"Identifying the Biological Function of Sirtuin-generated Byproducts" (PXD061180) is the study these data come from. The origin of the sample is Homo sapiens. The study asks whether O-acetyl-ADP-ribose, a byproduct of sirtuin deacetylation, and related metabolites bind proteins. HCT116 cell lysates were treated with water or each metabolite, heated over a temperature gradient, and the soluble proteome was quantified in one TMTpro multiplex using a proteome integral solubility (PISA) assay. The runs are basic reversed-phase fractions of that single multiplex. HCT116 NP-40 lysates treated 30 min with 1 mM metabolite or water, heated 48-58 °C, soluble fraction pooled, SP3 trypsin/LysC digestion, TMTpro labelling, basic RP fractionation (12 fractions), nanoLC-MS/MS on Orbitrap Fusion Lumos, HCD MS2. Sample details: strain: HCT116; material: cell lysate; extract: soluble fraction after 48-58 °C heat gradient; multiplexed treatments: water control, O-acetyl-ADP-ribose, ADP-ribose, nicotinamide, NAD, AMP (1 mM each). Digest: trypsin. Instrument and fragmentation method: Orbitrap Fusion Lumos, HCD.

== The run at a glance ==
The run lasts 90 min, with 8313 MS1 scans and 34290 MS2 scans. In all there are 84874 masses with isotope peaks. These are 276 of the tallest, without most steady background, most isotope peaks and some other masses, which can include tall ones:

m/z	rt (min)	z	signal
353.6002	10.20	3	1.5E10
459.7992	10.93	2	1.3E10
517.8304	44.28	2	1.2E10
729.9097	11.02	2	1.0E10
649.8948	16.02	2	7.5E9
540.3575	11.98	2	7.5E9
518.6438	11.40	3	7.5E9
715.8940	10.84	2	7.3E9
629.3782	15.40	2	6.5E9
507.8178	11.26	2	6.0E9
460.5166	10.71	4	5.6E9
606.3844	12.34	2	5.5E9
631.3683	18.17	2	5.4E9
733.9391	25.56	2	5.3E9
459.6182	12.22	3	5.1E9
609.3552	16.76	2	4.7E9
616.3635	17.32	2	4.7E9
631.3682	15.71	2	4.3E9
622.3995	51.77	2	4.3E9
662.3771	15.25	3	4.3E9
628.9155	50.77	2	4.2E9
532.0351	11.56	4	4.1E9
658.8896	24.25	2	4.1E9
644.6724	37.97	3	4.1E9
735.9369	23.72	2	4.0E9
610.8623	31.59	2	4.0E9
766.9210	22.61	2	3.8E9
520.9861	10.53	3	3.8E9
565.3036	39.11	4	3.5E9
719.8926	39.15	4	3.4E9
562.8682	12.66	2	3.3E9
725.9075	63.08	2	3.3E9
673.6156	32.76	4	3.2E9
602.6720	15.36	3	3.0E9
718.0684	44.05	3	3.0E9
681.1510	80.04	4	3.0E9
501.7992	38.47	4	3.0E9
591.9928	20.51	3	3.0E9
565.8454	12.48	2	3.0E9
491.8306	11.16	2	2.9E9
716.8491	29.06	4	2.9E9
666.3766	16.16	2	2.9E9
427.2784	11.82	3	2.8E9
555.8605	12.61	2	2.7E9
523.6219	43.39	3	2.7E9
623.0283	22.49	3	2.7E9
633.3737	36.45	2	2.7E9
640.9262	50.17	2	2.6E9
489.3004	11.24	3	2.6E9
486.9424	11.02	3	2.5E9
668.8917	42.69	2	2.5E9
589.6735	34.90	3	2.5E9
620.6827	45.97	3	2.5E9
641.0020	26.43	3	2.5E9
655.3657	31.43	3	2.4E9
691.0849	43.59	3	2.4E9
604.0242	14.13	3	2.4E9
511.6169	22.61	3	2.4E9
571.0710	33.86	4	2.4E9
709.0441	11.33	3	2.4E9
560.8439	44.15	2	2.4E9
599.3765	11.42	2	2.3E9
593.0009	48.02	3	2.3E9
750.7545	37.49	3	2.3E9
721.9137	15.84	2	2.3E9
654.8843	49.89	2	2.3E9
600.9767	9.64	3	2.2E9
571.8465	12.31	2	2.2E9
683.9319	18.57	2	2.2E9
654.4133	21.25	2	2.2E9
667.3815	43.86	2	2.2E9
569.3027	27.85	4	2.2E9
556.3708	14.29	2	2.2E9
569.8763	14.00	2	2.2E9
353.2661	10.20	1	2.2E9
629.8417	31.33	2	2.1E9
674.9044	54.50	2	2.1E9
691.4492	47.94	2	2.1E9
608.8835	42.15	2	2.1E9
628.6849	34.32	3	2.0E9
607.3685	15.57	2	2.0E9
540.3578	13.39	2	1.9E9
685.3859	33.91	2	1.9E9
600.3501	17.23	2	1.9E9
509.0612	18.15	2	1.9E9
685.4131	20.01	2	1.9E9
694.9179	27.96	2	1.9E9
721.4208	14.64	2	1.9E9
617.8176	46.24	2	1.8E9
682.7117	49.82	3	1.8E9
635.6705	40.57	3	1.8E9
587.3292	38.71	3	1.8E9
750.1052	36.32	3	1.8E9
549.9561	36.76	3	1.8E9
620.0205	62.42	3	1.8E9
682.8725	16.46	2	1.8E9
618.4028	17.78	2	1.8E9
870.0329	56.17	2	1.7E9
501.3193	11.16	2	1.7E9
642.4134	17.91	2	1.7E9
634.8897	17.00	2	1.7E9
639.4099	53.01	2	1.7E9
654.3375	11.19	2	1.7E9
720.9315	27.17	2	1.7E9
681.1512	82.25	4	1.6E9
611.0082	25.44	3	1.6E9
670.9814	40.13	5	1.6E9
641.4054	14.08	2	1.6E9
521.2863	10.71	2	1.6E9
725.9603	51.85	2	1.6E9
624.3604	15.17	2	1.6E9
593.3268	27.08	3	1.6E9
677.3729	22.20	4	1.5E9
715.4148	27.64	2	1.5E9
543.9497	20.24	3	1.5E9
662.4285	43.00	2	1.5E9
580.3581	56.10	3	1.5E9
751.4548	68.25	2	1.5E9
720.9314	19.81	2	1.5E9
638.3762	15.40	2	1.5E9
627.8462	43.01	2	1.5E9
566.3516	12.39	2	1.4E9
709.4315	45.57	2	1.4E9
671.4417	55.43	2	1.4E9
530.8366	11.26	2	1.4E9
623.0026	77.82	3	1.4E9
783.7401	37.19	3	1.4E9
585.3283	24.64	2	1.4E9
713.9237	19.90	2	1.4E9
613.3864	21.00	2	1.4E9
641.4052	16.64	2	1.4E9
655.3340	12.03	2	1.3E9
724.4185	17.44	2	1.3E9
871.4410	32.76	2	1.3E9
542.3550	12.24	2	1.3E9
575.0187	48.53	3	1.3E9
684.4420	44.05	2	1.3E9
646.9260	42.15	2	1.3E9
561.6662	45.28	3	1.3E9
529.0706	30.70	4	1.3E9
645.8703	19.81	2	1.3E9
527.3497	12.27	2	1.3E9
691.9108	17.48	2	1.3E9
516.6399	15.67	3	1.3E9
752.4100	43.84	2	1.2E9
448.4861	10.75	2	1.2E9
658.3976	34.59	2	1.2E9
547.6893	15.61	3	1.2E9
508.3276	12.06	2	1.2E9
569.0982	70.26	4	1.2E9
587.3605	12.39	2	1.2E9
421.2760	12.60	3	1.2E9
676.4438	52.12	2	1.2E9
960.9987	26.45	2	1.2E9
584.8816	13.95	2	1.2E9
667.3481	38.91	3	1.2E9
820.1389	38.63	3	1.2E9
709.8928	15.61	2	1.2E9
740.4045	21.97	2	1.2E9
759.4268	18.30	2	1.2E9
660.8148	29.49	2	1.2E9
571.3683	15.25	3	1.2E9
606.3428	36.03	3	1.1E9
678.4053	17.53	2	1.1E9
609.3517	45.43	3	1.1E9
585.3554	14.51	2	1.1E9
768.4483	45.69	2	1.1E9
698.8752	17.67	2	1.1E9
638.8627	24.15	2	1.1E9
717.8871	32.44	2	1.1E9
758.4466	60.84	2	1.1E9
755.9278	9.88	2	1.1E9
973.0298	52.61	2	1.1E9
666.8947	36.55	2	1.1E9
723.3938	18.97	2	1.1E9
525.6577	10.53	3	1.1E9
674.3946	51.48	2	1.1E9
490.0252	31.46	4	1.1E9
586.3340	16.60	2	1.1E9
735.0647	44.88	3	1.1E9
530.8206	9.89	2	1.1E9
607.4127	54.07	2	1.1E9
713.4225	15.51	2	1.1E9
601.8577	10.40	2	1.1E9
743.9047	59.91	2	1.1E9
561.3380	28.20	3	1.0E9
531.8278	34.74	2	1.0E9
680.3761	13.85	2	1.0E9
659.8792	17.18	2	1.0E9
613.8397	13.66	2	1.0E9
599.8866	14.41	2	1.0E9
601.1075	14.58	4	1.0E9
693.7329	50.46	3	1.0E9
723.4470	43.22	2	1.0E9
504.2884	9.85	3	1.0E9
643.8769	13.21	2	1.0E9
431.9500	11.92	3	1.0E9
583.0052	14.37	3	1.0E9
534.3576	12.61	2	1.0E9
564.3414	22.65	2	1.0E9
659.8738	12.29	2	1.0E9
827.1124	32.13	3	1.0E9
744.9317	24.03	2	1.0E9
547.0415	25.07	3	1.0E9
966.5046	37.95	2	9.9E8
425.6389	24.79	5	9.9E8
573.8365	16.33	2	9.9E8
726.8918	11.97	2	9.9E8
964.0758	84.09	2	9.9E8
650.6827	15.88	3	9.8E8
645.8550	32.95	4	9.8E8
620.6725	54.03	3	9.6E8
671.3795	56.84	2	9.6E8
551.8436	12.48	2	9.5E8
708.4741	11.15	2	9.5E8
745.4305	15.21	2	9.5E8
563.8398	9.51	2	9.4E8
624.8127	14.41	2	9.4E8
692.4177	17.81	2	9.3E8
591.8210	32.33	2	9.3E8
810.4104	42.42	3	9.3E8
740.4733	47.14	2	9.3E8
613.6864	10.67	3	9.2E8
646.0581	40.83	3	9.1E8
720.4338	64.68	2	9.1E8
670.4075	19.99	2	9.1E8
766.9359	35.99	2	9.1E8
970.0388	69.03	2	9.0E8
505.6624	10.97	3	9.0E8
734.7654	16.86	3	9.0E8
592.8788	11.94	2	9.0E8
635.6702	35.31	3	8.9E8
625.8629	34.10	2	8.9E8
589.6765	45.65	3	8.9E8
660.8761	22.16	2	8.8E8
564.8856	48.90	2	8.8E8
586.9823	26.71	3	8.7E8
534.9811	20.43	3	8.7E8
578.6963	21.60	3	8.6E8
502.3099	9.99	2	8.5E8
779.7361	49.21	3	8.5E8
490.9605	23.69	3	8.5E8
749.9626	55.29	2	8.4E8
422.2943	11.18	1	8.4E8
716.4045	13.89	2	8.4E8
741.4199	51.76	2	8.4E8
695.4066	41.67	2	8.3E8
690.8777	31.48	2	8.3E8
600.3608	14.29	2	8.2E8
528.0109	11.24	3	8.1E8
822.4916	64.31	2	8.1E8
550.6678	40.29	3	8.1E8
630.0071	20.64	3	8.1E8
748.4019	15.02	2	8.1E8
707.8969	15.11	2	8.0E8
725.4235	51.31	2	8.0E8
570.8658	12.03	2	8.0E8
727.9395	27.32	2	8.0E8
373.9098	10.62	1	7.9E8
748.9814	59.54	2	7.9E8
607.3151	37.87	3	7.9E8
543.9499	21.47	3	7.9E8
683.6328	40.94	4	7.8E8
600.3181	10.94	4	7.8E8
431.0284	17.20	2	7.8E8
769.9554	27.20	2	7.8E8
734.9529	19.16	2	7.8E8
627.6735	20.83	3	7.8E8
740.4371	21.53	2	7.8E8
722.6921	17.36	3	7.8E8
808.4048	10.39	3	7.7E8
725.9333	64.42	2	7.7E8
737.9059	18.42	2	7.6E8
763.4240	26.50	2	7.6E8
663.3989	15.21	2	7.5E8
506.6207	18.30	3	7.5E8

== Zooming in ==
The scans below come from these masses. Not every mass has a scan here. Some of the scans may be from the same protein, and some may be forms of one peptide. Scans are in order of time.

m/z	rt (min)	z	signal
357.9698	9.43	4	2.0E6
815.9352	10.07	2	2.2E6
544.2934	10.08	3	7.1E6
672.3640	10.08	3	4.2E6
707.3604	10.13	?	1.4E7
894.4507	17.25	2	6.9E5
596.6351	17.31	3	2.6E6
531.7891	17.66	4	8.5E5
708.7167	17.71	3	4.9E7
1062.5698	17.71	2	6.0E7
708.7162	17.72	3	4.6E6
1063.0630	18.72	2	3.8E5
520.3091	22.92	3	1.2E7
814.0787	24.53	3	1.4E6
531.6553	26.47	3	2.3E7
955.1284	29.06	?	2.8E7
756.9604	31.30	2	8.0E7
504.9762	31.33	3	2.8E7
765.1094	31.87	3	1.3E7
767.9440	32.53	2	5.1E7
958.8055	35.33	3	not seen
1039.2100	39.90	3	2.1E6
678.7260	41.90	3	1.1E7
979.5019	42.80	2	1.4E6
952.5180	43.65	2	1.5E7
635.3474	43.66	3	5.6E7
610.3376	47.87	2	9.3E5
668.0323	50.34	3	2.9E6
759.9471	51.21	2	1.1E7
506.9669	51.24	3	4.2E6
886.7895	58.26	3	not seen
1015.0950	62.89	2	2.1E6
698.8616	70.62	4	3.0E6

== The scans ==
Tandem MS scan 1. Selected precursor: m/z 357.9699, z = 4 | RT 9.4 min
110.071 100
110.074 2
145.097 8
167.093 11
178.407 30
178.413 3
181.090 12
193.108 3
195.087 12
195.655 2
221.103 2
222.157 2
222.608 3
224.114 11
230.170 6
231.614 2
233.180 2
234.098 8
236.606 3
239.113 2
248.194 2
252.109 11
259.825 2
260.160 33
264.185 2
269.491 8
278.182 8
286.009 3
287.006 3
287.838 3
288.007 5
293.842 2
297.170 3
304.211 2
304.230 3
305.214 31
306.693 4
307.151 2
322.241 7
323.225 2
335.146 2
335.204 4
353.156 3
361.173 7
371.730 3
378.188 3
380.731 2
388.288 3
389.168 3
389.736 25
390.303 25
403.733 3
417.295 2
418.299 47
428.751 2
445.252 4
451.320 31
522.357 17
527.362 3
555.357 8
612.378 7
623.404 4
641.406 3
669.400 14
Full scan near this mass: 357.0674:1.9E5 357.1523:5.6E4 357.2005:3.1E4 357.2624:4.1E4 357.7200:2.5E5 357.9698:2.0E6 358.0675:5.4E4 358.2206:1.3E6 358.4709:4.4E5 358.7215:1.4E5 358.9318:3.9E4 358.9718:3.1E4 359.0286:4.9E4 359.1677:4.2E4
Peptide call: [TMTpro]-IHGGHTAK[TMTpro] [99%]
From: Histone-binding protein RBBP4 (RBBP4, Q09028) (or a close relative)
What each peak is:
110.071 immonium H
167.093 int. HG-CO
195.087 int. HG
221.103 int. HT-H2O
239.113 int. HT
252.109 int. HGG
269.491 b5³⁺
278.182 b2²⁺
305.214 intact tag
306.693 b3²⁺
335.204 b4²⁺
353.156 int. GGHT
371.730 y4-H2O²⁺
380.731 y4²⁺
389.168 int. HGGH
390.303 a1
403.733 b5²⁺
418.299 b1
428.751 y6-H2O²⁺
445.252 b6-H2O²⁺
451.320 y1
522.357 y2
527.362 a2
555.357 b2
612.378 b3
623.404 y3
641.406 a4
669.400 b4

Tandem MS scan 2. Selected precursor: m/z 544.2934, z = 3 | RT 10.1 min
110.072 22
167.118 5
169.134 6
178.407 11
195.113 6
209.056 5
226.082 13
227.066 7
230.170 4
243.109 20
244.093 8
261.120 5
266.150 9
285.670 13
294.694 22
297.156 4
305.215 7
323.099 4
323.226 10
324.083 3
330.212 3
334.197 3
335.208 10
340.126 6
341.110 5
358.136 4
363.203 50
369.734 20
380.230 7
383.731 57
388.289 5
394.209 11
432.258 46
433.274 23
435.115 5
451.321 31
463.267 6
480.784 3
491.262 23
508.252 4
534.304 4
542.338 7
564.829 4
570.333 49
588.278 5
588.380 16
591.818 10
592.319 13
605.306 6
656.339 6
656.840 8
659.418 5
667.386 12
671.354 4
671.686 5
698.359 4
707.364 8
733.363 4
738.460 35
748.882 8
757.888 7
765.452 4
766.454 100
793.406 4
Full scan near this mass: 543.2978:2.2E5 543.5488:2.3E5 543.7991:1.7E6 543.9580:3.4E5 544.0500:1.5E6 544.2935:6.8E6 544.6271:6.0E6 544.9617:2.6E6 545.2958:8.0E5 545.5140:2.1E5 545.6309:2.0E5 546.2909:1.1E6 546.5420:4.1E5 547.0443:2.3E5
Peptide call: [TMTpro]-QHPVPPPAQNQN [99%]
From: Zyxin (ZYX, Q15942)
What each peak is:
110.072 immonium H
167.118 int. PP-CO
195.113 int. PP
243.109 y2-H2O
244.093 y2-NH3
261.120 y2
266.150 int. PPA
285.670 b2²⁺
297.156 int. PAQ
305.215 intact tag
334.197 b3²⁺
358.136 y3-NH3
363.203 int. PPPA
383.731 b4²⁺
394.209 int. PPAQ
432.258 b5²⁺
433.274 b1
480.784 b6²⁺
491.262 int. PPPAQ
508.252 int. PPAQN
542.338 a2
564.829 b8²⁺
570.333 b2
605.306 int. PPPAQN
667.386 b3
738.460 a4
766.454 b4

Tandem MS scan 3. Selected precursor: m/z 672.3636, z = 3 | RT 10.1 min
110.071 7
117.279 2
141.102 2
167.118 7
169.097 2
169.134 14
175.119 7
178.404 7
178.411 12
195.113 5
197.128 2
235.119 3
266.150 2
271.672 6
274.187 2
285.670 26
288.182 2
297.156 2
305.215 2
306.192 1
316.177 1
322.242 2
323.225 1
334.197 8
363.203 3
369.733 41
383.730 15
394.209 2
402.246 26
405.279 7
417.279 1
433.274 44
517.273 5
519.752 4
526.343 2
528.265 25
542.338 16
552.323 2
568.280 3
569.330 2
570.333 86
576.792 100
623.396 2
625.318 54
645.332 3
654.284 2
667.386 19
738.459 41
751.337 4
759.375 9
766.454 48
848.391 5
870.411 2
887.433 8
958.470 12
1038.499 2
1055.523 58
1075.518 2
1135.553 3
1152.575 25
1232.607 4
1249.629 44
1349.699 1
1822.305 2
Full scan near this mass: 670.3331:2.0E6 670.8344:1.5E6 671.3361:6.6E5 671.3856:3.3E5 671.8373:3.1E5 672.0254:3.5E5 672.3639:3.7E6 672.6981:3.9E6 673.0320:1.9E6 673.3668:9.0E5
Relative to scan 2, this peptide measures about 384.21 Da heavier. The two peak together, so the shorter may have broken off the longer in the ion source. Recurring here: scan 2's b1, b2, b2²⁺, b3, b3²⁺, b4 and b4²⁺. Shifted by that mass: that scan's y2 to 645.332 (y5 here).
Peptide call: [TMTpro]-QHPVPPPAQNQN[Deamidated]QVR [98%]
From: Zyxin (ZYX, Q15942)
What each peak is:
110.071 immonium H
141.102 int. PA-CO
167.118 int. PP-CO
169.097 int. PA
169.134 int. PV-CO
175.119 y1
195.113 int. PP
197.128 int. PV
235.119 int. HP
266.150 int. PPA
274.187 y2
285.670 b2²⁺
297.156 int. PAQ
305.215 intact tag
334.197 b3²⁺
363.203 int. PPPA
383.730 b4²⁺
394.209 int. PPAQ
402.246 y3
405.279 a1
433.274 b1
517.273 y4
519.752 y9-NH3²⁺
528.265 y9²⁺
542.338 a2
552.323 b2-H2O
568.280 y10-NH3²⁺
570.333 b2
576.792 y10²⁺
625.318 y11²⁺
645.332 y5
654.284 int. PAQNQN[Deamidated]
667.386 b3
738.459 a4
759.375 y6
766.454 b4
870.411 y7-NH3
887.433 y7
958.470 y8
1038.499 y9-NH3
1055.523 y9
1135.553 y10-NH3
1152.575 y10
1232.607 y11-NH3
1249.629 y11

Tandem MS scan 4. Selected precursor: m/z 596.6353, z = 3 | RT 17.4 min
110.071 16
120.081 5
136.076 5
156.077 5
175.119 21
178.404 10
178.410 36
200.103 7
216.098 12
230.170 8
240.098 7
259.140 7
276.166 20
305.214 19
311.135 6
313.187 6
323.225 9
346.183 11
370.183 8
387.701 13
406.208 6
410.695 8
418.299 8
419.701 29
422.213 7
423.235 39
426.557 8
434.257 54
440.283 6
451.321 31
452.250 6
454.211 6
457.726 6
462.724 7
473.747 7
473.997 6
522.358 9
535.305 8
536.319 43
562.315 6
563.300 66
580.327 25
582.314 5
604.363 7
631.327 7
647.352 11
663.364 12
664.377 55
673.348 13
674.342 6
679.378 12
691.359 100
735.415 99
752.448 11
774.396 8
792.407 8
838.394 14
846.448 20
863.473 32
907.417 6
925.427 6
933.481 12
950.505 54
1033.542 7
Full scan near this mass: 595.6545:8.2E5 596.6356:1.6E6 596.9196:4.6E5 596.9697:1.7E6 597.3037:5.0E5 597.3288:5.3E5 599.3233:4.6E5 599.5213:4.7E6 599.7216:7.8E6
Peptide call: [TMTpro]-EEQM[Oxidation]SQAQLFTR [99%]
From: Acyl-coenzyme A thioesterase THEM4 (THEM4, Q5T1C6)
What each peak is:
120.081 immonium F
175.119 y1
200.103 int. QA
216.098 int. SQ
259.140 y2-NH3
276.166 y2
305.214 intact tag
313.187 int. AQL
406.208 y3-NH3
423.235 y3
434.257 b1
535.305 a2
536.319 y4
563.300 b2
647.352 y5-NH3
663.364 a3
664.377 y5
673.348 b3-H2O
691.359 b3
735.415 y6
774.396 b4-CH4SO
838.394 b4
846.448 y7-NH3
863.473 y7
907.417 b5-H2O
925.427 b5
933.481 y8-NH3
950.505 y8
1033.542 y9-CH4SO

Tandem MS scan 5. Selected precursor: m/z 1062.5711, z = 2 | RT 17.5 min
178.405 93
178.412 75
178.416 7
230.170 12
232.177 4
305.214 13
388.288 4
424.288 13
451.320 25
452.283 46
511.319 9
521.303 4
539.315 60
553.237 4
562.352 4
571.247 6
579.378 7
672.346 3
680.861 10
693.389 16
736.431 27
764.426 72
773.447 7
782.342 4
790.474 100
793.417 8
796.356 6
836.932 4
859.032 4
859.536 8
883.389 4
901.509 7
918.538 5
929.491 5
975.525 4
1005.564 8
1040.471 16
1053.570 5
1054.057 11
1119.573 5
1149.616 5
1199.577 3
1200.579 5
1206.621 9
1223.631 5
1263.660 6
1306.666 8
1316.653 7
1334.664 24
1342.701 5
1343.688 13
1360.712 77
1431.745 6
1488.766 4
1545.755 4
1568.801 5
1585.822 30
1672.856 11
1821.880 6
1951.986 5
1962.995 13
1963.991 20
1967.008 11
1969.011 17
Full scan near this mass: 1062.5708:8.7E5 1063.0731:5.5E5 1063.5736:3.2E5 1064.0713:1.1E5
Peptide call: [TMTpro]-FSPGAPGGSGSQPNQK[TMTpro] [99%]
From: Zyxin (ZYX, Q15942)
What each peak is:
305.214 intact tag
424.288 a1
451.320 y1
452.283 b1
511.319 a2
521.303 b2-H2O
539.315 b2
562.352 y2-NH3
579.378 y2
672.346 y11-NH3²⁺
680.861 y11²⁺
693.389 b4
736.431 a5
764.426 b5
773.447 y4-NH3
790.474 y4
793.417 y14²⁺
836.932 y15²⁺
901.509 y5-NH3
918.538 y5
975.525 b8
1005.564 y6
1053.570 precursor-H2O²⁺
1054.057 precursor-NH3²⁺
1119.573 b10
1149.616 y8
1263.660 y10
1306.666 a12
1316.653 b12-H2O
1334.664 b12
1342.701 y11-H2O
1343.688 y11-NH3
1360.712 y11
1488.766 y13
1545.755 b14
1568.801 y14-NH3
1585.822 y14
1672.856 y15

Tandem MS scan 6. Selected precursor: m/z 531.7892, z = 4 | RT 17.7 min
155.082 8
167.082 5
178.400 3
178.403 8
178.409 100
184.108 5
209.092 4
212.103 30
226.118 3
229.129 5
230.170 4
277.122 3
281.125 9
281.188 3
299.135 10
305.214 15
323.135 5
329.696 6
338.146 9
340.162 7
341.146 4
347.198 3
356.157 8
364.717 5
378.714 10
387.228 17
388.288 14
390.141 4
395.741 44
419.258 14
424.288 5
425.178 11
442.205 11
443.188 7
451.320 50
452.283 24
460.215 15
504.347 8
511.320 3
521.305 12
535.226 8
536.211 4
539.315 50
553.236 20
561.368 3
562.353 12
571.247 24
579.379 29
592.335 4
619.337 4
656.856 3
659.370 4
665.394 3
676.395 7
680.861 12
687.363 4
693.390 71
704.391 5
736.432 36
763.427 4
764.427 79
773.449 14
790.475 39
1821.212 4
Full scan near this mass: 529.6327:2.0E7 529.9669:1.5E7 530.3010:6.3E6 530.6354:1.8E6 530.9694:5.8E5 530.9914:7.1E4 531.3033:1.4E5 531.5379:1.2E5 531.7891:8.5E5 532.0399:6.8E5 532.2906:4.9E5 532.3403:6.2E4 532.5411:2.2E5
Same neutral mass as scan 5, at another charge and at about the same time. The peaks in common include that scan's b1, b2, b4, b5, y1, y2, y4 and y11²⁺.
Peptide call: [TMTpro]-FSPGAPGGSGSQPNQK[TMTpro] [90%]
From: Zyxin (ZYX, Q15942)
What each peak is:
155.082 int. PG
184.108 int. PN-CO
212.103 int. PN
226.118 int. QP
299.135 int. PGGS
305.214 intact tag
340.162 int. QPN
356.157 int. PGGSG
387.228 y4-NH3²⁺
395.741 y4²⁺
424.288 a1
443.188 int. PGGSGS
451.320 y1
452.283 b1
511.320 a2
521.305 b2-H2O
539.315 b2
561.368 y2-H2O
562.353 y2-NH3
579.379 y2
665.394 a4
676.395 y3-NH3
680.861 y11²⁺
693.390 b4
736.432 a5
764.427 b5
773.449 y4-NH3
790.475 y4

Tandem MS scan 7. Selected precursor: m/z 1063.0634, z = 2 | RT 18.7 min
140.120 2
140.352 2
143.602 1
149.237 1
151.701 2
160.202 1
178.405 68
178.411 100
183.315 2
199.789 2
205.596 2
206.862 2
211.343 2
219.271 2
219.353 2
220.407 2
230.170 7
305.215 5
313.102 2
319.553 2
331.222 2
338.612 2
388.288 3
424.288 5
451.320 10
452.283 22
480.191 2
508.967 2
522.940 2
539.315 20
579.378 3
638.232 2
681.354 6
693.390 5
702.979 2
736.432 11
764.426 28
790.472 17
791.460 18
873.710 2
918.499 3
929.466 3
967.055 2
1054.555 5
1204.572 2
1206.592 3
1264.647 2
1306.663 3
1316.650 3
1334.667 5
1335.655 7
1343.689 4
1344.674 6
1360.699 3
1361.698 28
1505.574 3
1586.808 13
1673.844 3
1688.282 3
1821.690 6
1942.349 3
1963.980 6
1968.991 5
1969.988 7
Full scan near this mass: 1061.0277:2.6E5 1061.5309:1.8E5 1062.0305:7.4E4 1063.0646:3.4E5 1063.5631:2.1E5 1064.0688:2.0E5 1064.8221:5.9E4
Relative to scan 6, this peptide measures about 0.98 Da heavier. The peaks in common include that scan's b1, b2, b4, b5, y1 and y2. Shifted by that mass, divided by the ion's charge: that scan's y4 to 791.460, y11²⁺ to 681.354.
Peptide call: [TMTpro]-FSPGAPGGSGSQPN[Deamidated]QK[TMTpro] [80%] or [TMTpro]-FSPGAPGGSGSQ[Deamidated]PNQK[TMTpro] [10%]
The doubt is over which residue is modified.
From: Zyxin (ZYX, Q15942)
What each peak is for the first candidate:
305.215 intact tag
424.288 a1
451.320 y1
452.283 b1
539.315 b2
579.378 y2
681.354 y11²⁺
693.390 b4
736.432 a5
764.426 b5
791.460 y4
918.499 b7
1054.555 precursor-NH3²⁺
1264.647 y10
1316.650 b12-H2O
1334.667 b12
1343.689 y11-H2O
1344.674 y11-NH3
1361.698 y11
1586.808 y14
1673.844 y15

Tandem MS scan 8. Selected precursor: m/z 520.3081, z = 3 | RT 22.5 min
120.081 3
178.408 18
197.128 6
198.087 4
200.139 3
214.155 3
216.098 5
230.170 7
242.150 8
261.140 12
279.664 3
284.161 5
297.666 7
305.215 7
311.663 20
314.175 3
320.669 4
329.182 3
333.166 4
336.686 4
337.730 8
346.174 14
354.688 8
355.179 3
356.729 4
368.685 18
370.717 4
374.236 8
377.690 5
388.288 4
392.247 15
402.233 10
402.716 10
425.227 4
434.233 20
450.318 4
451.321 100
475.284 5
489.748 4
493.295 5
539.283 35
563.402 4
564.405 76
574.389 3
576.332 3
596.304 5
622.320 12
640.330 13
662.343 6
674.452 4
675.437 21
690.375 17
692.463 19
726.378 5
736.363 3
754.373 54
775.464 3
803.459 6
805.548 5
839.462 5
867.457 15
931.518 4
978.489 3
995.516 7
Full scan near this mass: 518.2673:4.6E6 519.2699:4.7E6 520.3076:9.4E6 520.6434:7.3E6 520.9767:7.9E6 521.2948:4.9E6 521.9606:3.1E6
Peptide call: [TMTpro]-SM[Oxidation]TNLQIK[TMTpro] [99%]
From: ATP-dependent RNA helicase DDX19A (DDX19A, Q9NUU7)
What each peak is:
198.087 int. TN-H2O
214.155 int. LQ-CO
216.098 int. TN
242.150 int. LQ
305.215 intact tag
329.182 int. TNL
392.247 b1
451.321 y1
475.284 b2-CH4SO
539.283 b2
564.405 y2
576.332 b3-CH4SO
622.320 b3-H2O
640.330 b3
674.452 y3-H2O
675.437 y3-NH3
690.375 b4-CH4SO
692.463 y3
726.378 a4
736.363 b4-H2O
754.373 b4
803.459 b5-CH4SO
805.548 y4
839.462 a5
867.457 b5
931.518 b6-CH4SO
978.489 b6-NH3
995.516 b6

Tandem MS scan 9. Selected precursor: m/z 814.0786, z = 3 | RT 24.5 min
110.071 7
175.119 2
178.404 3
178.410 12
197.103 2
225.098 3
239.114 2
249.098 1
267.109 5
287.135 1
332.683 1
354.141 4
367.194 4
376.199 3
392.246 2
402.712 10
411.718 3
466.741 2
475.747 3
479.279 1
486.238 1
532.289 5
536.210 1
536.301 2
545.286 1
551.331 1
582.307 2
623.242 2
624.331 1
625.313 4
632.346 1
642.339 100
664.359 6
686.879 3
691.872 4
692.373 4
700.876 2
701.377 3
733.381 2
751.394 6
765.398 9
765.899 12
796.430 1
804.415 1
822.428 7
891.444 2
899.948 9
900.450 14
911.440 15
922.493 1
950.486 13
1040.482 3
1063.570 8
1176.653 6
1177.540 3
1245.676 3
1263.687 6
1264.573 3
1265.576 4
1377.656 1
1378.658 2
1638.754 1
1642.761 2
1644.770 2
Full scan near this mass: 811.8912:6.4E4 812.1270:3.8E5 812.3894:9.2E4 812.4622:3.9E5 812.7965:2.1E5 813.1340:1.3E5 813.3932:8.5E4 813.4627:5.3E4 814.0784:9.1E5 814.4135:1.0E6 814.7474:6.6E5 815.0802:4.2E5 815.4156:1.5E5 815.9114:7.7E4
Peptide call: [TMTpro]-SSGQSAQLLSHEPGDPPC[Carbamidomethyl]LR [99%]
From: Nuclear pore complex protein Nup93 (NUP93, Q8N1F7)
What each peak is:
110.071 immonium H
175.119 y1
197.103 int. SH-CO
225.098 int. SH
239.114 int. HE-CO
249.098 int. HE-H2O
267.109 int. HE
287.135 int. QSA
354.141 int. SHE
392.246 b1
479.279 b2
536.301 b3
545.286 y4
625.313 y5-NH3
642.339 y5
664.359 b4
691.872 b11-H2O²⁺
692.373 b11-H2O²⁺+i
700.876 b11²⁺
701.377 b11²⁺+i
733.381 b5-H2O
751.394 b5
765.398 b12²⁺
765.899 b12²⁺+i
804.415 b6-H2O
822.428 b6
899.948 b15²⁺
900.450 b15²⁺+i
911.440 y8
922.493 a7
950.486 b7
1040.482 y9
1063.570 b8
1176.653 b9
1177.540 y10
1245.676 b10-H2O
1263.687 b10
1264.573 y11
1265.576 y11+i
1377.656 y12
1378.658 y12+i

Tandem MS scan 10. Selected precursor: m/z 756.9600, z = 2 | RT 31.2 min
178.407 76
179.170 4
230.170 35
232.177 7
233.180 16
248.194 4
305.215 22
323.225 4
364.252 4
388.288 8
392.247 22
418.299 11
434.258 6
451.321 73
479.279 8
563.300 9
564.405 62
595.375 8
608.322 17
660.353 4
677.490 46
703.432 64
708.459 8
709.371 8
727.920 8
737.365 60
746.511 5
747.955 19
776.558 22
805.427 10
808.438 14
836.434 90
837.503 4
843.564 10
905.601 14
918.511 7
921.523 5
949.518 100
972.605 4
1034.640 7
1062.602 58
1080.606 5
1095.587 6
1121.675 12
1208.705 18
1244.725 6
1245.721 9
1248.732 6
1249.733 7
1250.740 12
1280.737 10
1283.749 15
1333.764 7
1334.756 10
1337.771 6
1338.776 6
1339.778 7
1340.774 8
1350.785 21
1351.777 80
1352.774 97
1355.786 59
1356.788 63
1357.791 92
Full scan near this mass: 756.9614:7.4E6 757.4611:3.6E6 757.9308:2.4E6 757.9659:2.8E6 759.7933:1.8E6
Peptide call: [TMTpro]-SSEEVILK[TMTpro] [99%]
From: Acyl-coenzyme A thioesterase THEM4 (THEM4, Q5T1C6)
What each peak is:
305.215 intact tag
364.252 a1
392.247 b1
451.321 y1
479.279 b2
564.405 y2
608.322 b3
677.490 y3
709.371 a4
737.365 b4
747.955 precursor-H2O²⁺
776.558 y4
808.438 a5
836.434 b5
905.601 y5
921.523 a6
949.518 b6
1034.640 y6
1062.602 b7
1121.675 y7

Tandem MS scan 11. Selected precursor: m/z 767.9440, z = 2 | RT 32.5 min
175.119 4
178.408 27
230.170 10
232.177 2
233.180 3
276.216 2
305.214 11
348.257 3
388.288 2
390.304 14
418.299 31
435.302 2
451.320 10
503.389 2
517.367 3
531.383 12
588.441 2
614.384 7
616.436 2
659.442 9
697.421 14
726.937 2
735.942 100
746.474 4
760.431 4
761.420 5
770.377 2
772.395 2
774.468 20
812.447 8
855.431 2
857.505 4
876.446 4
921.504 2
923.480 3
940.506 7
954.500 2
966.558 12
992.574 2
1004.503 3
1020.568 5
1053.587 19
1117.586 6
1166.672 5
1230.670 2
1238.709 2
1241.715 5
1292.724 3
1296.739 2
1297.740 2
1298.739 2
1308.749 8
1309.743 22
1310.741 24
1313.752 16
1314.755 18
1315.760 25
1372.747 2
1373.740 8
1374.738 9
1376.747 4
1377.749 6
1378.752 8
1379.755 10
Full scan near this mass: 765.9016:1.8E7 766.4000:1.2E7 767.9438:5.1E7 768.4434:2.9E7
Peptide call: [TMTpro]-ILQDM[Oxidation]YK[TMTpro] [99%]
From: THUMP domain-containing protein 1 (THUMPD1, Q9NXG2)
What each peak is:
305.214 intact tag
390.304 a1
418.299 b1
451.320 y1
503.389 a2
531.383 b2
614.384 y2
659.442 b3
697.421 y3-CH4SO
735.942 precursor-CH4SO²⁺
746.474 a4
761.420 y3
774.468 b4
812.447 y4-CH4SO
857.505 b5-CH4SO
876.446 y4
921.504 b5
940.506 y5-CH4SO
1004.503 y5
1020.568 b6-CH4SO
1053.587 y6-CH4SO
1117.586 y6

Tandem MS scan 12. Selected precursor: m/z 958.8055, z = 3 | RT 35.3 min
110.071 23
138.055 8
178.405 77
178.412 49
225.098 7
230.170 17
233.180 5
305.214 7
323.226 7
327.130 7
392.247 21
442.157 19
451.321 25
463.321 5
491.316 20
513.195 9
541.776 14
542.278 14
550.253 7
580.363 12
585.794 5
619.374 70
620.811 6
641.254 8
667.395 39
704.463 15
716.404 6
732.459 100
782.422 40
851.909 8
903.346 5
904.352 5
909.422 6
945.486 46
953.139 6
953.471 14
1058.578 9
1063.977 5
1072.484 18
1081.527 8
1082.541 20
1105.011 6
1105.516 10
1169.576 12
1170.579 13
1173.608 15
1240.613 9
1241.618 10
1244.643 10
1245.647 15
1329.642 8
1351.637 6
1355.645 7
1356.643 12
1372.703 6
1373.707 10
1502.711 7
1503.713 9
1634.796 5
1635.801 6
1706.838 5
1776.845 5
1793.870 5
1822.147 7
Peptide call: [TMTpro]-SVQLPNDDAQFDASHYDSEK[TMTpro] [99%]
From: Histone-binding protein RBBP4 (RBBP4, Q09028)
What each peak is:
110.071 immonium H
225.098 int. SH
305.214 intact tag
327.130 int. PND
392.247 b1
442.157 int. PNDD
451.321 y1
463.321 a2
491.316 b2
513.195 int. PNDDA
541.776 y6²⁺
542.278 y6²⁺+i
580.363 y2
619.374 b3
620.811 y8²⁺
641.254 int. PNDDAQ
667.395 y3
704.463 a4
732.459 b4
782.422 y4
945.486 y5
953.139 precursor-NH3³⁺
953.471 precursor-NH3³⁺+i
1058.578 b7
1082.541 y6
1169.576 y7
1170.579 y7+i
1173.608 b8
1240.613 y8
1241.618 y8+i
1244.643 b9
1245.647 b9+i
1355.645 y9
1356.643 y9+i
1372.703 b10
1502.711 y10
1503.713 y10+i
1634.796 b12
1635.801 b12+i

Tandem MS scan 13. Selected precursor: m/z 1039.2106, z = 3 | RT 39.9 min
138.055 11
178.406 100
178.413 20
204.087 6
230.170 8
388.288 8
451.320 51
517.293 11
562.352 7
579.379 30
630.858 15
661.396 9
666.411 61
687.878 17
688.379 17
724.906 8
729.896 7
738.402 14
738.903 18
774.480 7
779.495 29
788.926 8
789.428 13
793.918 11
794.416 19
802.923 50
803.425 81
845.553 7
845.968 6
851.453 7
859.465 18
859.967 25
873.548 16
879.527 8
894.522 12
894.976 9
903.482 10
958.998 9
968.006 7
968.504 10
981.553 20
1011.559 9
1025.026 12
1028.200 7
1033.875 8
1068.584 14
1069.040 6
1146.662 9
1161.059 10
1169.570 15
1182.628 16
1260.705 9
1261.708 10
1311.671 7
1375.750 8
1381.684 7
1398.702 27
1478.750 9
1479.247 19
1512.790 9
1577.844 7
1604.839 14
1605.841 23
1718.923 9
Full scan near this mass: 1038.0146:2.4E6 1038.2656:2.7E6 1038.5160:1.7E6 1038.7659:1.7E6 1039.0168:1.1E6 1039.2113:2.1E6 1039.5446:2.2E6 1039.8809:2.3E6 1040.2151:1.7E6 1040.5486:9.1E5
Peptide call: [TMTpro]-RAELVC[Carbamidomethyl]LNNTEISENSSDLSQK[TMTpro] [99%]
From: Ankycorbin (RAI14, Q9P0K7)
What each peak is:
451.320 y1
517.293 b6²⁺
562.352 y2-NH3
579.379 y2
630.858 b8²⁺
661.396 b3
666.411 y3
687.878 b9²⁺
688.379 b9²⁺+i
738.402 b10²⁺
738.903 b10²⁺+i
774.480 b4
779.495 y4
793.918 b11-H2O²⁺
794.416 b11-NH3²⁺
802.923 b11²⁺
803.425 b11²⁺+i
845.553 a5
859.465 b12²⁺
859.967 b12²⁺+i
873.548 b5
894.522 y5
958.998 b14-NH3²⁺
981.553 y6
1068.584 y7
1146.662 b7
1182.628 y8
1260.705 b8
1261.708 b8+i
1311.671 y9
1381.684 y10-NH3
1398.702 y10
1604.839 b11
1605.841 b11+i

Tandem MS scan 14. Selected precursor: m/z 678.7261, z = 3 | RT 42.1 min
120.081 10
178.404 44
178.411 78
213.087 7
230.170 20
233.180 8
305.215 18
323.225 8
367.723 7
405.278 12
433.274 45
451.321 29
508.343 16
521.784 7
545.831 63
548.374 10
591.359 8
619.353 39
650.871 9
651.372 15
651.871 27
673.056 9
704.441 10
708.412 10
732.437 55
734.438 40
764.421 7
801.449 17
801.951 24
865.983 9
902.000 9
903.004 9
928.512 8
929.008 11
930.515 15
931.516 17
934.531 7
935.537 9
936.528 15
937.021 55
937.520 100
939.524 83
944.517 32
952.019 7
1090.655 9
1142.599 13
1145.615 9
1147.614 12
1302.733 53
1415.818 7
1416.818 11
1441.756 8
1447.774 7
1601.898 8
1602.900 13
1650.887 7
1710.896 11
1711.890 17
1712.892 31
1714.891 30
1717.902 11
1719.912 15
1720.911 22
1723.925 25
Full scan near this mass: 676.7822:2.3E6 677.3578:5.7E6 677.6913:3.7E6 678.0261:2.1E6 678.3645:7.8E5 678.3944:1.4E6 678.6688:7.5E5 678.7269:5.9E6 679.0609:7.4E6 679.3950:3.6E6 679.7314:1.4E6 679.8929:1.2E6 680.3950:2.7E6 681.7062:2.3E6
Peptide call: [TMTpro]-QWLPDVTRPEGK[TMTpro] [99%]
From: Histone-binding protein RBBP4 (RBBP4, Q09028)
What each peak is:
305.215 intact tag
367.723 y4²⁺
405.278 a1
433.274 b1
451.321 y1
508.343 y2
545.831 y7²⁺
591.359 a2
619.353 b2
650.871 b8²⁺
651.871 y9²⁺
673.056 precursor-NH3³⁺
704.441 a3
708.412 y10²⁺
732.437 b3
734.438 y4
801.449 y11²⁺
801.951 y11²⁺+i
944.517 b5
1090.655 y7
1302.733 y9
1415.818 y10
1416.818 y10+i
1601.898 y11
1602.900 y11+i

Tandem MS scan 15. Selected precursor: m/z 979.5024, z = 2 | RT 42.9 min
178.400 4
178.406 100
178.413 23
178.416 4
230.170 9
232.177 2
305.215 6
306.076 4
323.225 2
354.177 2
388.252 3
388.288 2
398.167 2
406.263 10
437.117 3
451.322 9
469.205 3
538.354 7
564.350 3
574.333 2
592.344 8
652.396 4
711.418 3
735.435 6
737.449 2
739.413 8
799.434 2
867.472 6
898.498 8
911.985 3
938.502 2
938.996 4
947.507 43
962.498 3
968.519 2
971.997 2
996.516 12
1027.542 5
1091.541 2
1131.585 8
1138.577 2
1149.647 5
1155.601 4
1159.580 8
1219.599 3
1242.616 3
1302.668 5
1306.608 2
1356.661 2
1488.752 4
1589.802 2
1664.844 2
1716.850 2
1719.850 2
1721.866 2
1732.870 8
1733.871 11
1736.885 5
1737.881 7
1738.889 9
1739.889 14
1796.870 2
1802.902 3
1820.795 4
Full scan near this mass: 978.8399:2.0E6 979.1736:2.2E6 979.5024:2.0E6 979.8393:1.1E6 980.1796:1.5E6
Peptide call: [TMTpro]-TWFQEYM[Oxidation]NSK[TMTpro] [99%]
From: Nuclear pore complex protein Nup93 (NUP93, Q8N1F7)
What each peak is:
305.215 intact tag
406.263 b1
451.322 y1
538.354 y2
564.350 a2
574.333 b2-H2O
592.344 b2
652.396 y3
711.418 a3
735.435 y4-CH4SO
739.413 b3
799.434 y4
867.472 b4
898.498 y5-CH4SO
947.507 precursor-CH4SO²⁺
962.498 y5
968.519 a5
996.516 b5
1027.542 y6-CH4SO
1091.541 y6
1131.585 a6
1155.601 y7-CH4SO
1159.580 b6
1219.599 y7
1242.616 b7-CH4SO
1302.668 y8-CH4SO
1306.608 b7
1356.661 b8-CH4SO
1488.752 y9-CH4SO

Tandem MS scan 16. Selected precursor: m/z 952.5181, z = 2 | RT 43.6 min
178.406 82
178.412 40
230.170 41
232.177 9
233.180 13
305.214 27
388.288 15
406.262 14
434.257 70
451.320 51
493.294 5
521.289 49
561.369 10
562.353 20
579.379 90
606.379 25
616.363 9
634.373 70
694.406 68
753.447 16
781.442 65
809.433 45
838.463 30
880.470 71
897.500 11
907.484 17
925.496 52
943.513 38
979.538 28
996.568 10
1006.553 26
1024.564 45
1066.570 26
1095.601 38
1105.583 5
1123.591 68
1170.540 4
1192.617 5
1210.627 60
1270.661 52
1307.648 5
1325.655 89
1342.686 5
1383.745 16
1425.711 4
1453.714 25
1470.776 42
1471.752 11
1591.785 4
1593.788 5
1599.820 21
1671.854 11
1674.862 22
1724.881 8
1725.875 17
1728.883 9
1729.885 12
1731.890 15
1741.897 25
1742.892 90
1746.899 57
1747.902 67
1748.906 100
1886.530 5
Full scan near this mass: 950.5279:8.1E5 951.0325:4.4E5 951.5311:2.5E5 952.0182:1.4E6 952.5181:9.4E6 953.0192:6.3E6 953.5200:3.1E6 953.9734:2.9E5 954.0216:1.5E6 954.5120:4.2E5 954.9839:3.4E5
Peptide call: [TMTpro]-ESLFGSVADDQK[TMTpro] [99%]
From: Histone-binding protein RBBP4 (RBBP4, Q09028) (or a close relative)
What each peak is:
305.214 intact tag
406.262 a1
434.257 b1
451.320 y1
493.294 a2
521.289 b2
561.369 y2-H2O
562.353 y2-NH3
579.379 y2
606.379 a3
616.363 b3-H2O
634.373 b3
694.406 y3
753.447 a4
781.442 b4
809.433 y4
838.463 b5
880.470 y5
897.500 a6
907.484 b6-H2O
925.496 b6
943.513 precursor-H2O²⁺
979.538 y6
996.568 a7
1006.553 b7-H2O
1024.564 b7
1066.570 y7
1095.601 b8
1105.583 y8-H2O
1123.591 y8
1192.617 b9-H2O
1210.627 b9
1270.661 y9
1307.648 b10-H2O
1325.655 b10
1383.745 y10
1425.711 a11
1453.714 b11
1470.776 y11

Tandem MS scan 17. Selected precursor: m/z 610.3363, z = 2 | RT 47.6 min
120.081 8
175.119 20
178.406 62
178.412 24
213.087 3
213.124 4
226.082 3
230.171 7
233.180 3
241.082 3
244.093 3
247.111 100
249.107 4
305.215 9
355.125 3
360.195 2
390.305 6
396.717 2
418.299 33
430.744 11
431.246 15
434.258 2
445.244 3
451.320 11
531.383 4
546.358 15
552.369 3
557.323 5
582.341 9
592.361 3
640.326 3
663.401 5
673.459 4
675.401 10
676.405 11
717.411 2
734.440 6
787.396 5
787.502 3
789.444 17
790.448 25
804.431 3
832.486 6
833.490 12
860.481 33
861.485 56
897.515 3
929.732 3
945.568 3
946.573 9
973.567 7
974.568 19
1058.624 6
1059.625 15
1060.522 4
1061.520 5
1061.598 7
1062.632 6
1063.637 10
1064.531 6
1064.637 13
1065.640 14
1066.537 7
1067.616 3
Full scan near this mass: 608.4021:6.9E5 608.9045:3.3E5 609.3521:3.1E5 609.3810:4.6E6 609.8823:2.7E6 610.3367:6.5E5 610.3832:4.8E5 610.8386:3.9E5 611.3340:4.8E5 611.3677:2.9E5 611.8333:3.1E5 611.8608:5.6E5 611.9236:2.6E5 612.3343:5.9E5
Peptide call: [TMTpro]-IQENALPM [99%]
From: ATP-dependent RNA helicase DDX19A (DDX19A, Q9NUU7)
What each peak is:
247.111 y2
305.215 intact tag
360.195 y3
390.305 a1
418.299 b1
546.358 b2
675.401 b3
789.444 b4
832.486 a5
860.481 b5
945.568 a6
973.567 b6

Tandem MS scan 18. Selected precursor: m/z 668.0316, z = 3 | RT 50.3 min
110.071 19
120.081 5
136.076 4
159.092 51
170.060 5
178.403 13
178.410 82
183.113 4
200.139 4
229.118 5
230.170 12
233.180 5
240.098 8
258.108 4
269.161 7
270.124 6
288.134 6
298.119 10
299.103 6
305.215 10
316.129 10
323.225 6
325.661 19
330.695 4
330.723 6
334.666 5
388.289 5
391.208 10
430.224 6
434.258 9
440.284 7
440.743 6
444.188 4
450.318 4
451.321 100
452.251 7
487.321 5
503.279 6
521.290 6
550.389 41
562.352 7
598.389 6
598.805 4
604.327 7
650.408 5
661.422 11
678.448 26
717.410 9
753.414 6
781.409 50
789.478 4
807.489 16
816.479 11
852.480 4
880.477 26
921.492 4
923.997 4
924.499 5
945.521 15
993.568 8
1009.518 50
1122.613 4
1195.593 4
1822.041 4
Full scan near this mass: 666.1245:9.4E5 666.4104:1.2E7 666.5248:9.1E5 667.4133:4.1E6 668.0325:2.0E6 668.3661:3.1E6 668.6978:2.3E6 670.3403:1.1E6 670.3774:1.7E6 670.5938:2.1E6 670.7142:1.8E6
Peptide call: [TMTpro]-ESM[Oxidation]LVEWEQVK[TMTpro] [99%]
From: Nuclear pore complex protein Nup93 (NUP93, Q8N1F7)
What each peak is:
159.092 immonium W
229.118 int. VE
240.098 int. EQ-H2O
258.108 int. EQ
288.134 int. EW-CO
298.119 int. EW-H2O
305.215 intact tag
316.129 int. EW
434.258 b1
444.188 int. WEQ
451.321 y1
503.279 b2-H2O
521.290 b2
550.389 y2
604.327 b3-CH4SO
661.422 y3-NH3
678.448 y3
717.410 b4-CH4SO
753.414 a4
781.409 b4
789.478 y4-H2O
807.489 y4
816.479 b5-CH4SO
852.480 a5
880.477 b5
945.521 b6-CH4SO
993.568 y5
1009.518 b6
1122.613 y6
1195.593 b7

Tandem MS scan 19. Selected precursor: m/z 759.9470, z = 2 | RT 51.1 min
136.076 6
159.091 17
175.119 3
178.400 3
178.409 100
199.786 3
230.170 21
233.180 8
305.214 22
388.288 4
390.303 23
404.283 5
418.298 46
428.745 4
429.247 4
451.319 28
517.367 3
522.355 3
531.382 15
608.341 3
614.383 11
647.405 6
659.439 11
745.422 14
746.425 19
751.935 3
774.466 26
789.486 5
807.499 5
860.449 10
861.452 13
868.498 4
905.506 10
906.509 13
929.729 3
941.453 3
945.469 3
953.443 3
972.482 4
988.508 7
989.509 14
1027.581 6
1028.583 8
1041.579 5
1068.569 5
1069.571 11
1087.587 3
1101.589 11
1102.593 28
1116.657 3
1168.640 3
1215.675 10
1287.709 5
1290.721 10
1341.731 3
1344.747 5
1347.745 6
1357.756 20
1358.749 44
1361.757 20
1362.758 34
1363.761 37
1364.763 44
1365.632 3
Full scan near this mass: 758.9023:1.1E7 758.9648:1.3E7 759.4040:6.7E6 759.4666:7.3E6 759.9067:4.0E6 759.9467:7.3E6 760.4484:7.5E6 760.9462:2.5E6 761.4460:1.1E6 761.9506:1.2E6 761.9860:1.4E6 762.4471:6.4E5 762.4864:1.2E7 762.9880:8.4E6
Against scan 11, the neutral mass is about 15.99 Da lighter. Recurring here: scan 11's b1, b2, b3, b4, y1 and y2. Shifted by that mass: that scan's b5 to 905.506, y3 to 745.422, y4 to 860.449, y5 to 988.508, y6 to 1101.589.
Peptide call: [TMTpro]-ILQDMYK[TMTpro] [99%]
From: THUMP domain-containing protein 1 (THUMPD1, Q9NXG2)
What each peak is:
136.076 immonium Y
305.214 intact tag
390.303 a1
418.298 b1
451.319 y1
531.382 b2
614.383 y2
659.439 b3
745.422 y3
774.466 b4
860.449 y4
905.506 b5
988.508 y5
1068.569 b6
1101.589 y6

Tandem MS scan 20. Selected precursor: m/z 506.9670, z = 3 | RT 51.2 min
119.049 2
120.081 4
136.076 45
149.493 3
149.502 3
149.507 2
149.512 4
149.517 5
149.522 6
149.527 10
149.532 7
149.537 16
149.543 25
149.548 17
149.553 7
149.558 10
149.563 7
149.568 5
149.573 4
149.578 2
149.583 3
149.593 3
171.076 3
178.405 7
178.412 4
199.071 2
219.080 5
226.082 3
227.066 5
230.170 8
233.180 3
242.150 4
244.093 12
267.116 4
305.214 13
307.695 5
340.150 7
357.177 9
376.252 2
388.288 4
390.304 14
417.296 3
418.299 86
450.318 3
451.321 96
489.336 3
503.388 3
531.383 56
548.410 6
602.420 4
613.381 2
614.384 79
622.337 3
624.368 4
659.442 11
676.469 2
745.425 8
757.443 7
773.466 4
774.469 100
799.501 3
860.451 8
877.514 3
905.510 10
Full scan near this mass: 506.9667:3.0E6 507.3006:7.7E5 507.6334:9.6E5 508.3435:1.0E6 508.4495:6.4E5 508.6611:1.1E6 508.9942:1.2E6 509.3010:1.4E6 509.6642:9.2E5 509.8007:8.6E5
The same neutral mass as scan 19, in a different charge state and at about the same time. Shared peaks include that scan's b2, b3, b4, b5, y1, y2, y3 and y4.
Peptide call: [TMTpro]-ILQDMYK[TMTpro] [99%]
From: THUMP domain-containing protein 1 (THUMPD1, Q9NXG2)
What each peak is:
136.076 immonium Y
242.150 int. LQ
244.093 int. QD
305.214 intact tag
307.695 y2²⁺
357.177 int. LQD
390.304 a1
418.299 b1
451.321 y1
503.388 a2
531.383 b2
614.384 y2
659.442 b3
745.425 y3
757.443 b4-NH3
774.469 b4
860.451 y4
877.514 a5
905.510 b5

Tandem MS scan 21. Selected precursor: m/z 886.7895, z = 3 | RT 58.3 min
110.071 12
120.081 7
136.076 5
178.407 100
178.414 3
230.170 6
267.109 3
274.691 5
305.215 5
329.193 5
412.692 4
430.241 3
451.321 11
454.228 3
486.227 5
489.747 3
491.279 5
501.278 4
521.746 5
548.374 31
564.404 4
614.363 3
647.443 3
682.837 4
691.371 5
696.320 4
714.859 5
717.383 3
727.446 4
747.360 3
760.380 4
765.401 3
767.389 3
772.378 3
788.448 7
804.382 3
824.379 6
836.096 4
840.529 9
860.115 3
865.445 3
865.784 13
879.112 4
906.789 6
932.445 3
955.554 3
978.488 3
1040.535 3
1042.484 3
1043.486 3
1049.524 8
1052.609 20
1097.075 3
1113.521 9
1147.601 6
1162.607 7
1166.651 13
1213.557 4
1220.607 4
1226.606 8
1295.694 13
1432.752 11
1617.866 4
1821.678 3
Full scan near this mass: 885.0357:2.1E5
Peptide call: [TMTpro]-M[Oxidation]EDQFAALHENPDIIIATPGR [99%]
From: ATP-dependent RNA helicase DDX54 (DDX54, Q8TDD1)
What each peak is:
110.071 immonium H
120.081 immonium F
305.215 intact tag
329.193 y3
430.241 y4
501.278 y5
614.363 y6
696.320 b3
727.446 y7
760.380 b4-CH4SO
824.379 b4
840.529 y8
955.554 y9
978.488 b6-CH4SO
1042.484 b6
1043.486 b6+i
1049.524 b7-CH4SO
1052.609 y10
1113.521 b7
1162.607 b8-CH4SO
1166.651 y11
1226.606 b8
1295.694 y12
1432.752 y13

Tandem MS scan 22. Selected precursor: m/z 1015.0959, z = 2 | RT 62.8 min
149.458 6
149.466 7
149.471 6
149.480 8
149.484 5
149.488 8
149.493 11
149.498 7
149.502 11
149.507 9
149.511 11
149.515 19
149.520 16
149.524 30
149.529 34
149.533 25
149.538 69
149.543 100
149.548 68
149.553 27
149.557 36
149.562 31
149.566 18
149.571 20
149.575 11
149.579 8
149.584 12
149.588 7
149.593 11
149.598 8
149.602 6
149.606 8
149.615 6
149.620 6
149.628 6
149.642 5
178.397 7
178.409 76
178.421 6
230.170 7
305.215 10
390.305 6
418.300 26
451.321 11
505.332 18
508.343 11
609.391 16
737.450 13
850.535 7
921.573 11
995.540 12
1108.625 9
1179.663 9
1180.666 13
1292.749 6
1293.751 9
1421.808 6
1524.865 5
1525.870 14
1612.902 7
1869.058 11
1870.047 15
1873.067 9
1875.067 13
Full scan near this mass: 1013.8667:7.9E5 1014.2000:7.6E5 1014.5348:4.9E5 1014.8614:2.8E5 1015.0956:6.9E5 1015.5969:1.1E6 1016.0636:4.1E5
Peptide call: [TMTpro]-LSPTYELALQTGK[TMTpro] [99%]
From: ATP-dependent RNA helicase DDX19A (DDX19A, Q9NUU7) (or a close relative)
What each peak is:
305.215 intact tag
390.305 a1
418.300 b1
451.321 y1
505.332 b2
508.343 y2
609.391 y3
737.450 y4
850.535 y5
921.573 y6
995.540 b6
1108.625 b7
1179.663 b8
1180.666 b8+i
1292.749 b9
1293.751 b9+i
1524.865 y11

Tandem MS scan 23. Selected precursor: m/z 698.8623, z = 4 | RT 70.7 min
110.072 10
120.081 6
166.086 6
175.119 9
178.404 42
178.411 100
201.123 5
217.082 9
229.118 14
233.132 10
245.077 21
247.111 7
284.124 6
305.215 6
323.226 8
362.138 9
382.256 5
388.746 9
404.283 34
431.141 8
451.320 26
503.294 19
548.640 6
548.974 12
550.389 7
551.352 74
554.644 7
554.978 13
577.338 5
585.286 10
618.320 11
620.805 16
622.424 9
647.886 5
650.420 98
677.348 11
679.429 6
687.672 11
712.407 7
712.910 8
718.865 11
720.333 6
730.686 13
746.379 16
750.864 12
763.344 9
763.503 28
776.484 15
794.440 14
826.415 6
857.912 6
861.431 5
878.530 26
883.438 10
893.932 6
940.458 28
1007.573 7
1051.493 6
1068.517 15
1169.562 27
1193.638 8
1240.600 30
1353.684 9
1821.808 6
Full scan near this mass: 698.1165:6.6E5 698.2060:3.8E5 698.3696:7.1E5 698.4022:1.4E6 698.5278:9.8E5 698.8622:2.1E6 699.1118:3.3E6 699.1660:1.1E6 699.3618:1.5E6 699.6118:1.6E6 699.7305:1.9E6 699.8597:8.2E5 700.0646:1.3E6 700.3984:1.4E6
Peptide call: [TMTpro]-VFVLDEADVM[Oxidation]IATQGHQDQSIR [99%]
From: ATP-dependent RNA helicase DDX19A (DDX19A, Q9NUU7) (or a close relative)
What each peak is:
110.072 immonium H
120.081 immonium F
175.119 y1
201.123 int. SI
217.082 int. DE-CO
229.118 int. LD
245.077 int. DE
247.111 int. VM[Oxidation]
305.215 intact tag
362.138 int. DVM[Oxidation]
404.283 b1
431.141 int. DEAD
503.294 y4
551.352 b2
585.286 y10²⁺
618.320 y5
620.805 y11²⁺
622.424 a3
650.420 b3
677.348 y12²⁺
718.865 y13-CH4SO²⁺
746.379 y6
750.864 y13²⁺
763.503 b4
857.912 y15²⁺
878.530 b5
883.438 y7
940.458 y8
1007.573 b6
1051.493 y9-NH3
1068.517 y9
1169.562 y10
1193.638 b8
1240.600 y11
1353.684 y12

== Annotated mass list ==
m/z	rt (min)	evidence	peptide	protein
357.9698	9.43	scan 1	[TMTpro]-IHGGHTAK[TMTpro]	RBBP4 (or a close relative)
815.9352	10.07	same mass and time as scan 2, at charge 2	[TMTpro]-QHPVPPPAQNQN	ZYX
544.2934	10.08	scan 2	[TMTpro]-QHPVPPPAQNQN	ZYX
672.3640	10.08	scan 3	[TMTpro]-QHPVPPPAQNQN[Deamidated]QVR	ZYX
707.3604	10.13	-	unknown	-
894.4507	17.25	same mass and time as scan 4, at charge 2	[TMTpro]-EEQM[Oxidation]SQAQLFTR	THEM4
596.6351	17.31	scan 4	[TMTpro]-EEQM[Oxidation]SQAQLFTR	THEM4
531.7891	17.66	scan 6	[TMTpro]-FSPGAPGGSGSQPNQK[TMTpro]	ZYX
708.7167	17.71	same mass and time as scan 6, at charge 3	[TMTpro]-FSPGAPGGSGSQPNQK[TMTpro]	ZYX
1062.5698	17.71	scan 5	[TMTpro]-FSPGAPGGSGSQPNQK[TMTpro]	ZYX
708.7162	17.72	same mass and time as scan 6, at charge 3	[TMTpro]-FSPGAPGGSGSQPNQK[TMTpro]	ZYX
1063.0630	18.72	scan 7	[TMTpro]-FSPGAPGGSGSQPN[Deamidated]QK[TMTpro] (site uncertain)	ZYX
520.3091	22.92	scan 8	[TMTpro]-SM[Oxidation]TNLQIK[TMTpro]	DDX19A
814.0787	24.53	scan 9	[TMTpro]-SSGQSAQLLSHEPGDPPC[Carbamidomethyl]LR	NUP93
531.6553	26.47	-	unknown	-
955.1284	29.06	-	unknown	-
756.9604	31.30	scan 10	[TMTpro]-SSEEVILK[TMTpro]	THEM4
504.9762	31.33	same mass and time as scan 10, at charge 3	[TMTpro]-SSEEVILK[TMTpro]	THEM4
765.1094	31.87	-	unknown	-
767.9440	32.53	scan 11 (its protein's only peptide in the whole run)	[TMTpro]-ILQDM[Oxidation]YK[TMTpro]	THUMPD1 (rests on one peptide)
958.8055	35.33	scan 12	[TMTpro]-SVQLPNDDAQFDASHYDSEK[TMTpro]	RBBP4
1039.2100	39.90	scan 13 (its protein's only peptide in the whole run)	[TMTpro]-RAELVC[Carbamidomethyl]LNNTEISENSSDLSQK[TMTpro]	RAI14 (rests on one peptide)
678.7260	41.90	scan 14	[TMTpro]-QWLPDVTRPEGK[TMTpro]	RBBP4
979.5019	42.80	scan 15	[TMTpro]-TWFQEYM[Oxidation]NSK[TMTpro]	NUP93
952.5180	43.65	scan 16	[TMTpro]-ESLFGSVADDQK[TMTpro]	RBBP4 (or a close relative)
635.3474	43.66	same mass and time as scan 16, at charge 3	[TMTpro]-ESLFGSVADDQK[TMTpro]	RBBP4 (or a close relative)
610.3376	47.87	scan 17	[TMTpro]-IQENALPM	DDX19A
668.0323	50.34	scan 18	[TMTpro]-ESM[Oxidation]LVEWEQVK[TMTpro]	NUP93
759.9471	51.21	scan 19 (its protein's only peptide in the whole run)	[TMTpro]-ILQDMYK[TMTpro]	THUMPD1 (rests on one peptide)
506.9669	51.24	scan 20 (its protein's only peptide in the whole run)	[TMTpro]-ILQDMYK[TMTpro]	THUMPD1 (rests on one peptide)
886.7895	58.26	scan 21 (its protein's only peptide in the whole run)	[TMTpro]-M[Oxidation]EDQFAALHENPDIIIATPGR	DDX54 (rests on one peptide)
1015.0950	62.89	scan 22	[TMTpro]-LSPTYELALQTGK[TMTpro]	DDX19A (or a close relative)
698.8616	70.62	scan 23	[TMTpro]-VFVLDEADVM[Oxidation]IATQGHQDQSIR	DDX19A (or a close relative)

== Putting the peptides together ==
- Scans 1, 12, 14 and 16: 4 peptides of Histone-binding protein RBBP4 (RBBP4, Q09028). These scans cover residues 48-59, 83-102, 240-251 and 369-376 of its 425 residues. 2 of the peptides could also come from a close relative.
- Scans 2, 3, 5, 6 and 7: 3 peptides of Zyxin (ZYX, Q15942). These scans cover residues 280-295 and 329-343 of its 572 residues.
- Scans 4 and 10: 2 peptides of Acyl-coenzyme A thioesterase THEM4 (THEM4, Q5T1C6). These scans cover residues 37-44 and 102-113 of its 240 residues.
- Scans 8, 17, 22 and 23: 4 peptides of ATP-dependent RNA helicase DDX19A (DDX19A, Q9NUU7). These scans cover residues 19-26, 117-124, 167-179 and 237-258 of its 478 residues. 2 of the peptides could also come from a close relative.
- Scans 9, 15 and 18: 3 peptides of Nuclear pore complex protein Nup93 (NUP93, Q8N1F7). These scans cover residues 131-141, 350-359 and 505-524 of its 819 residues.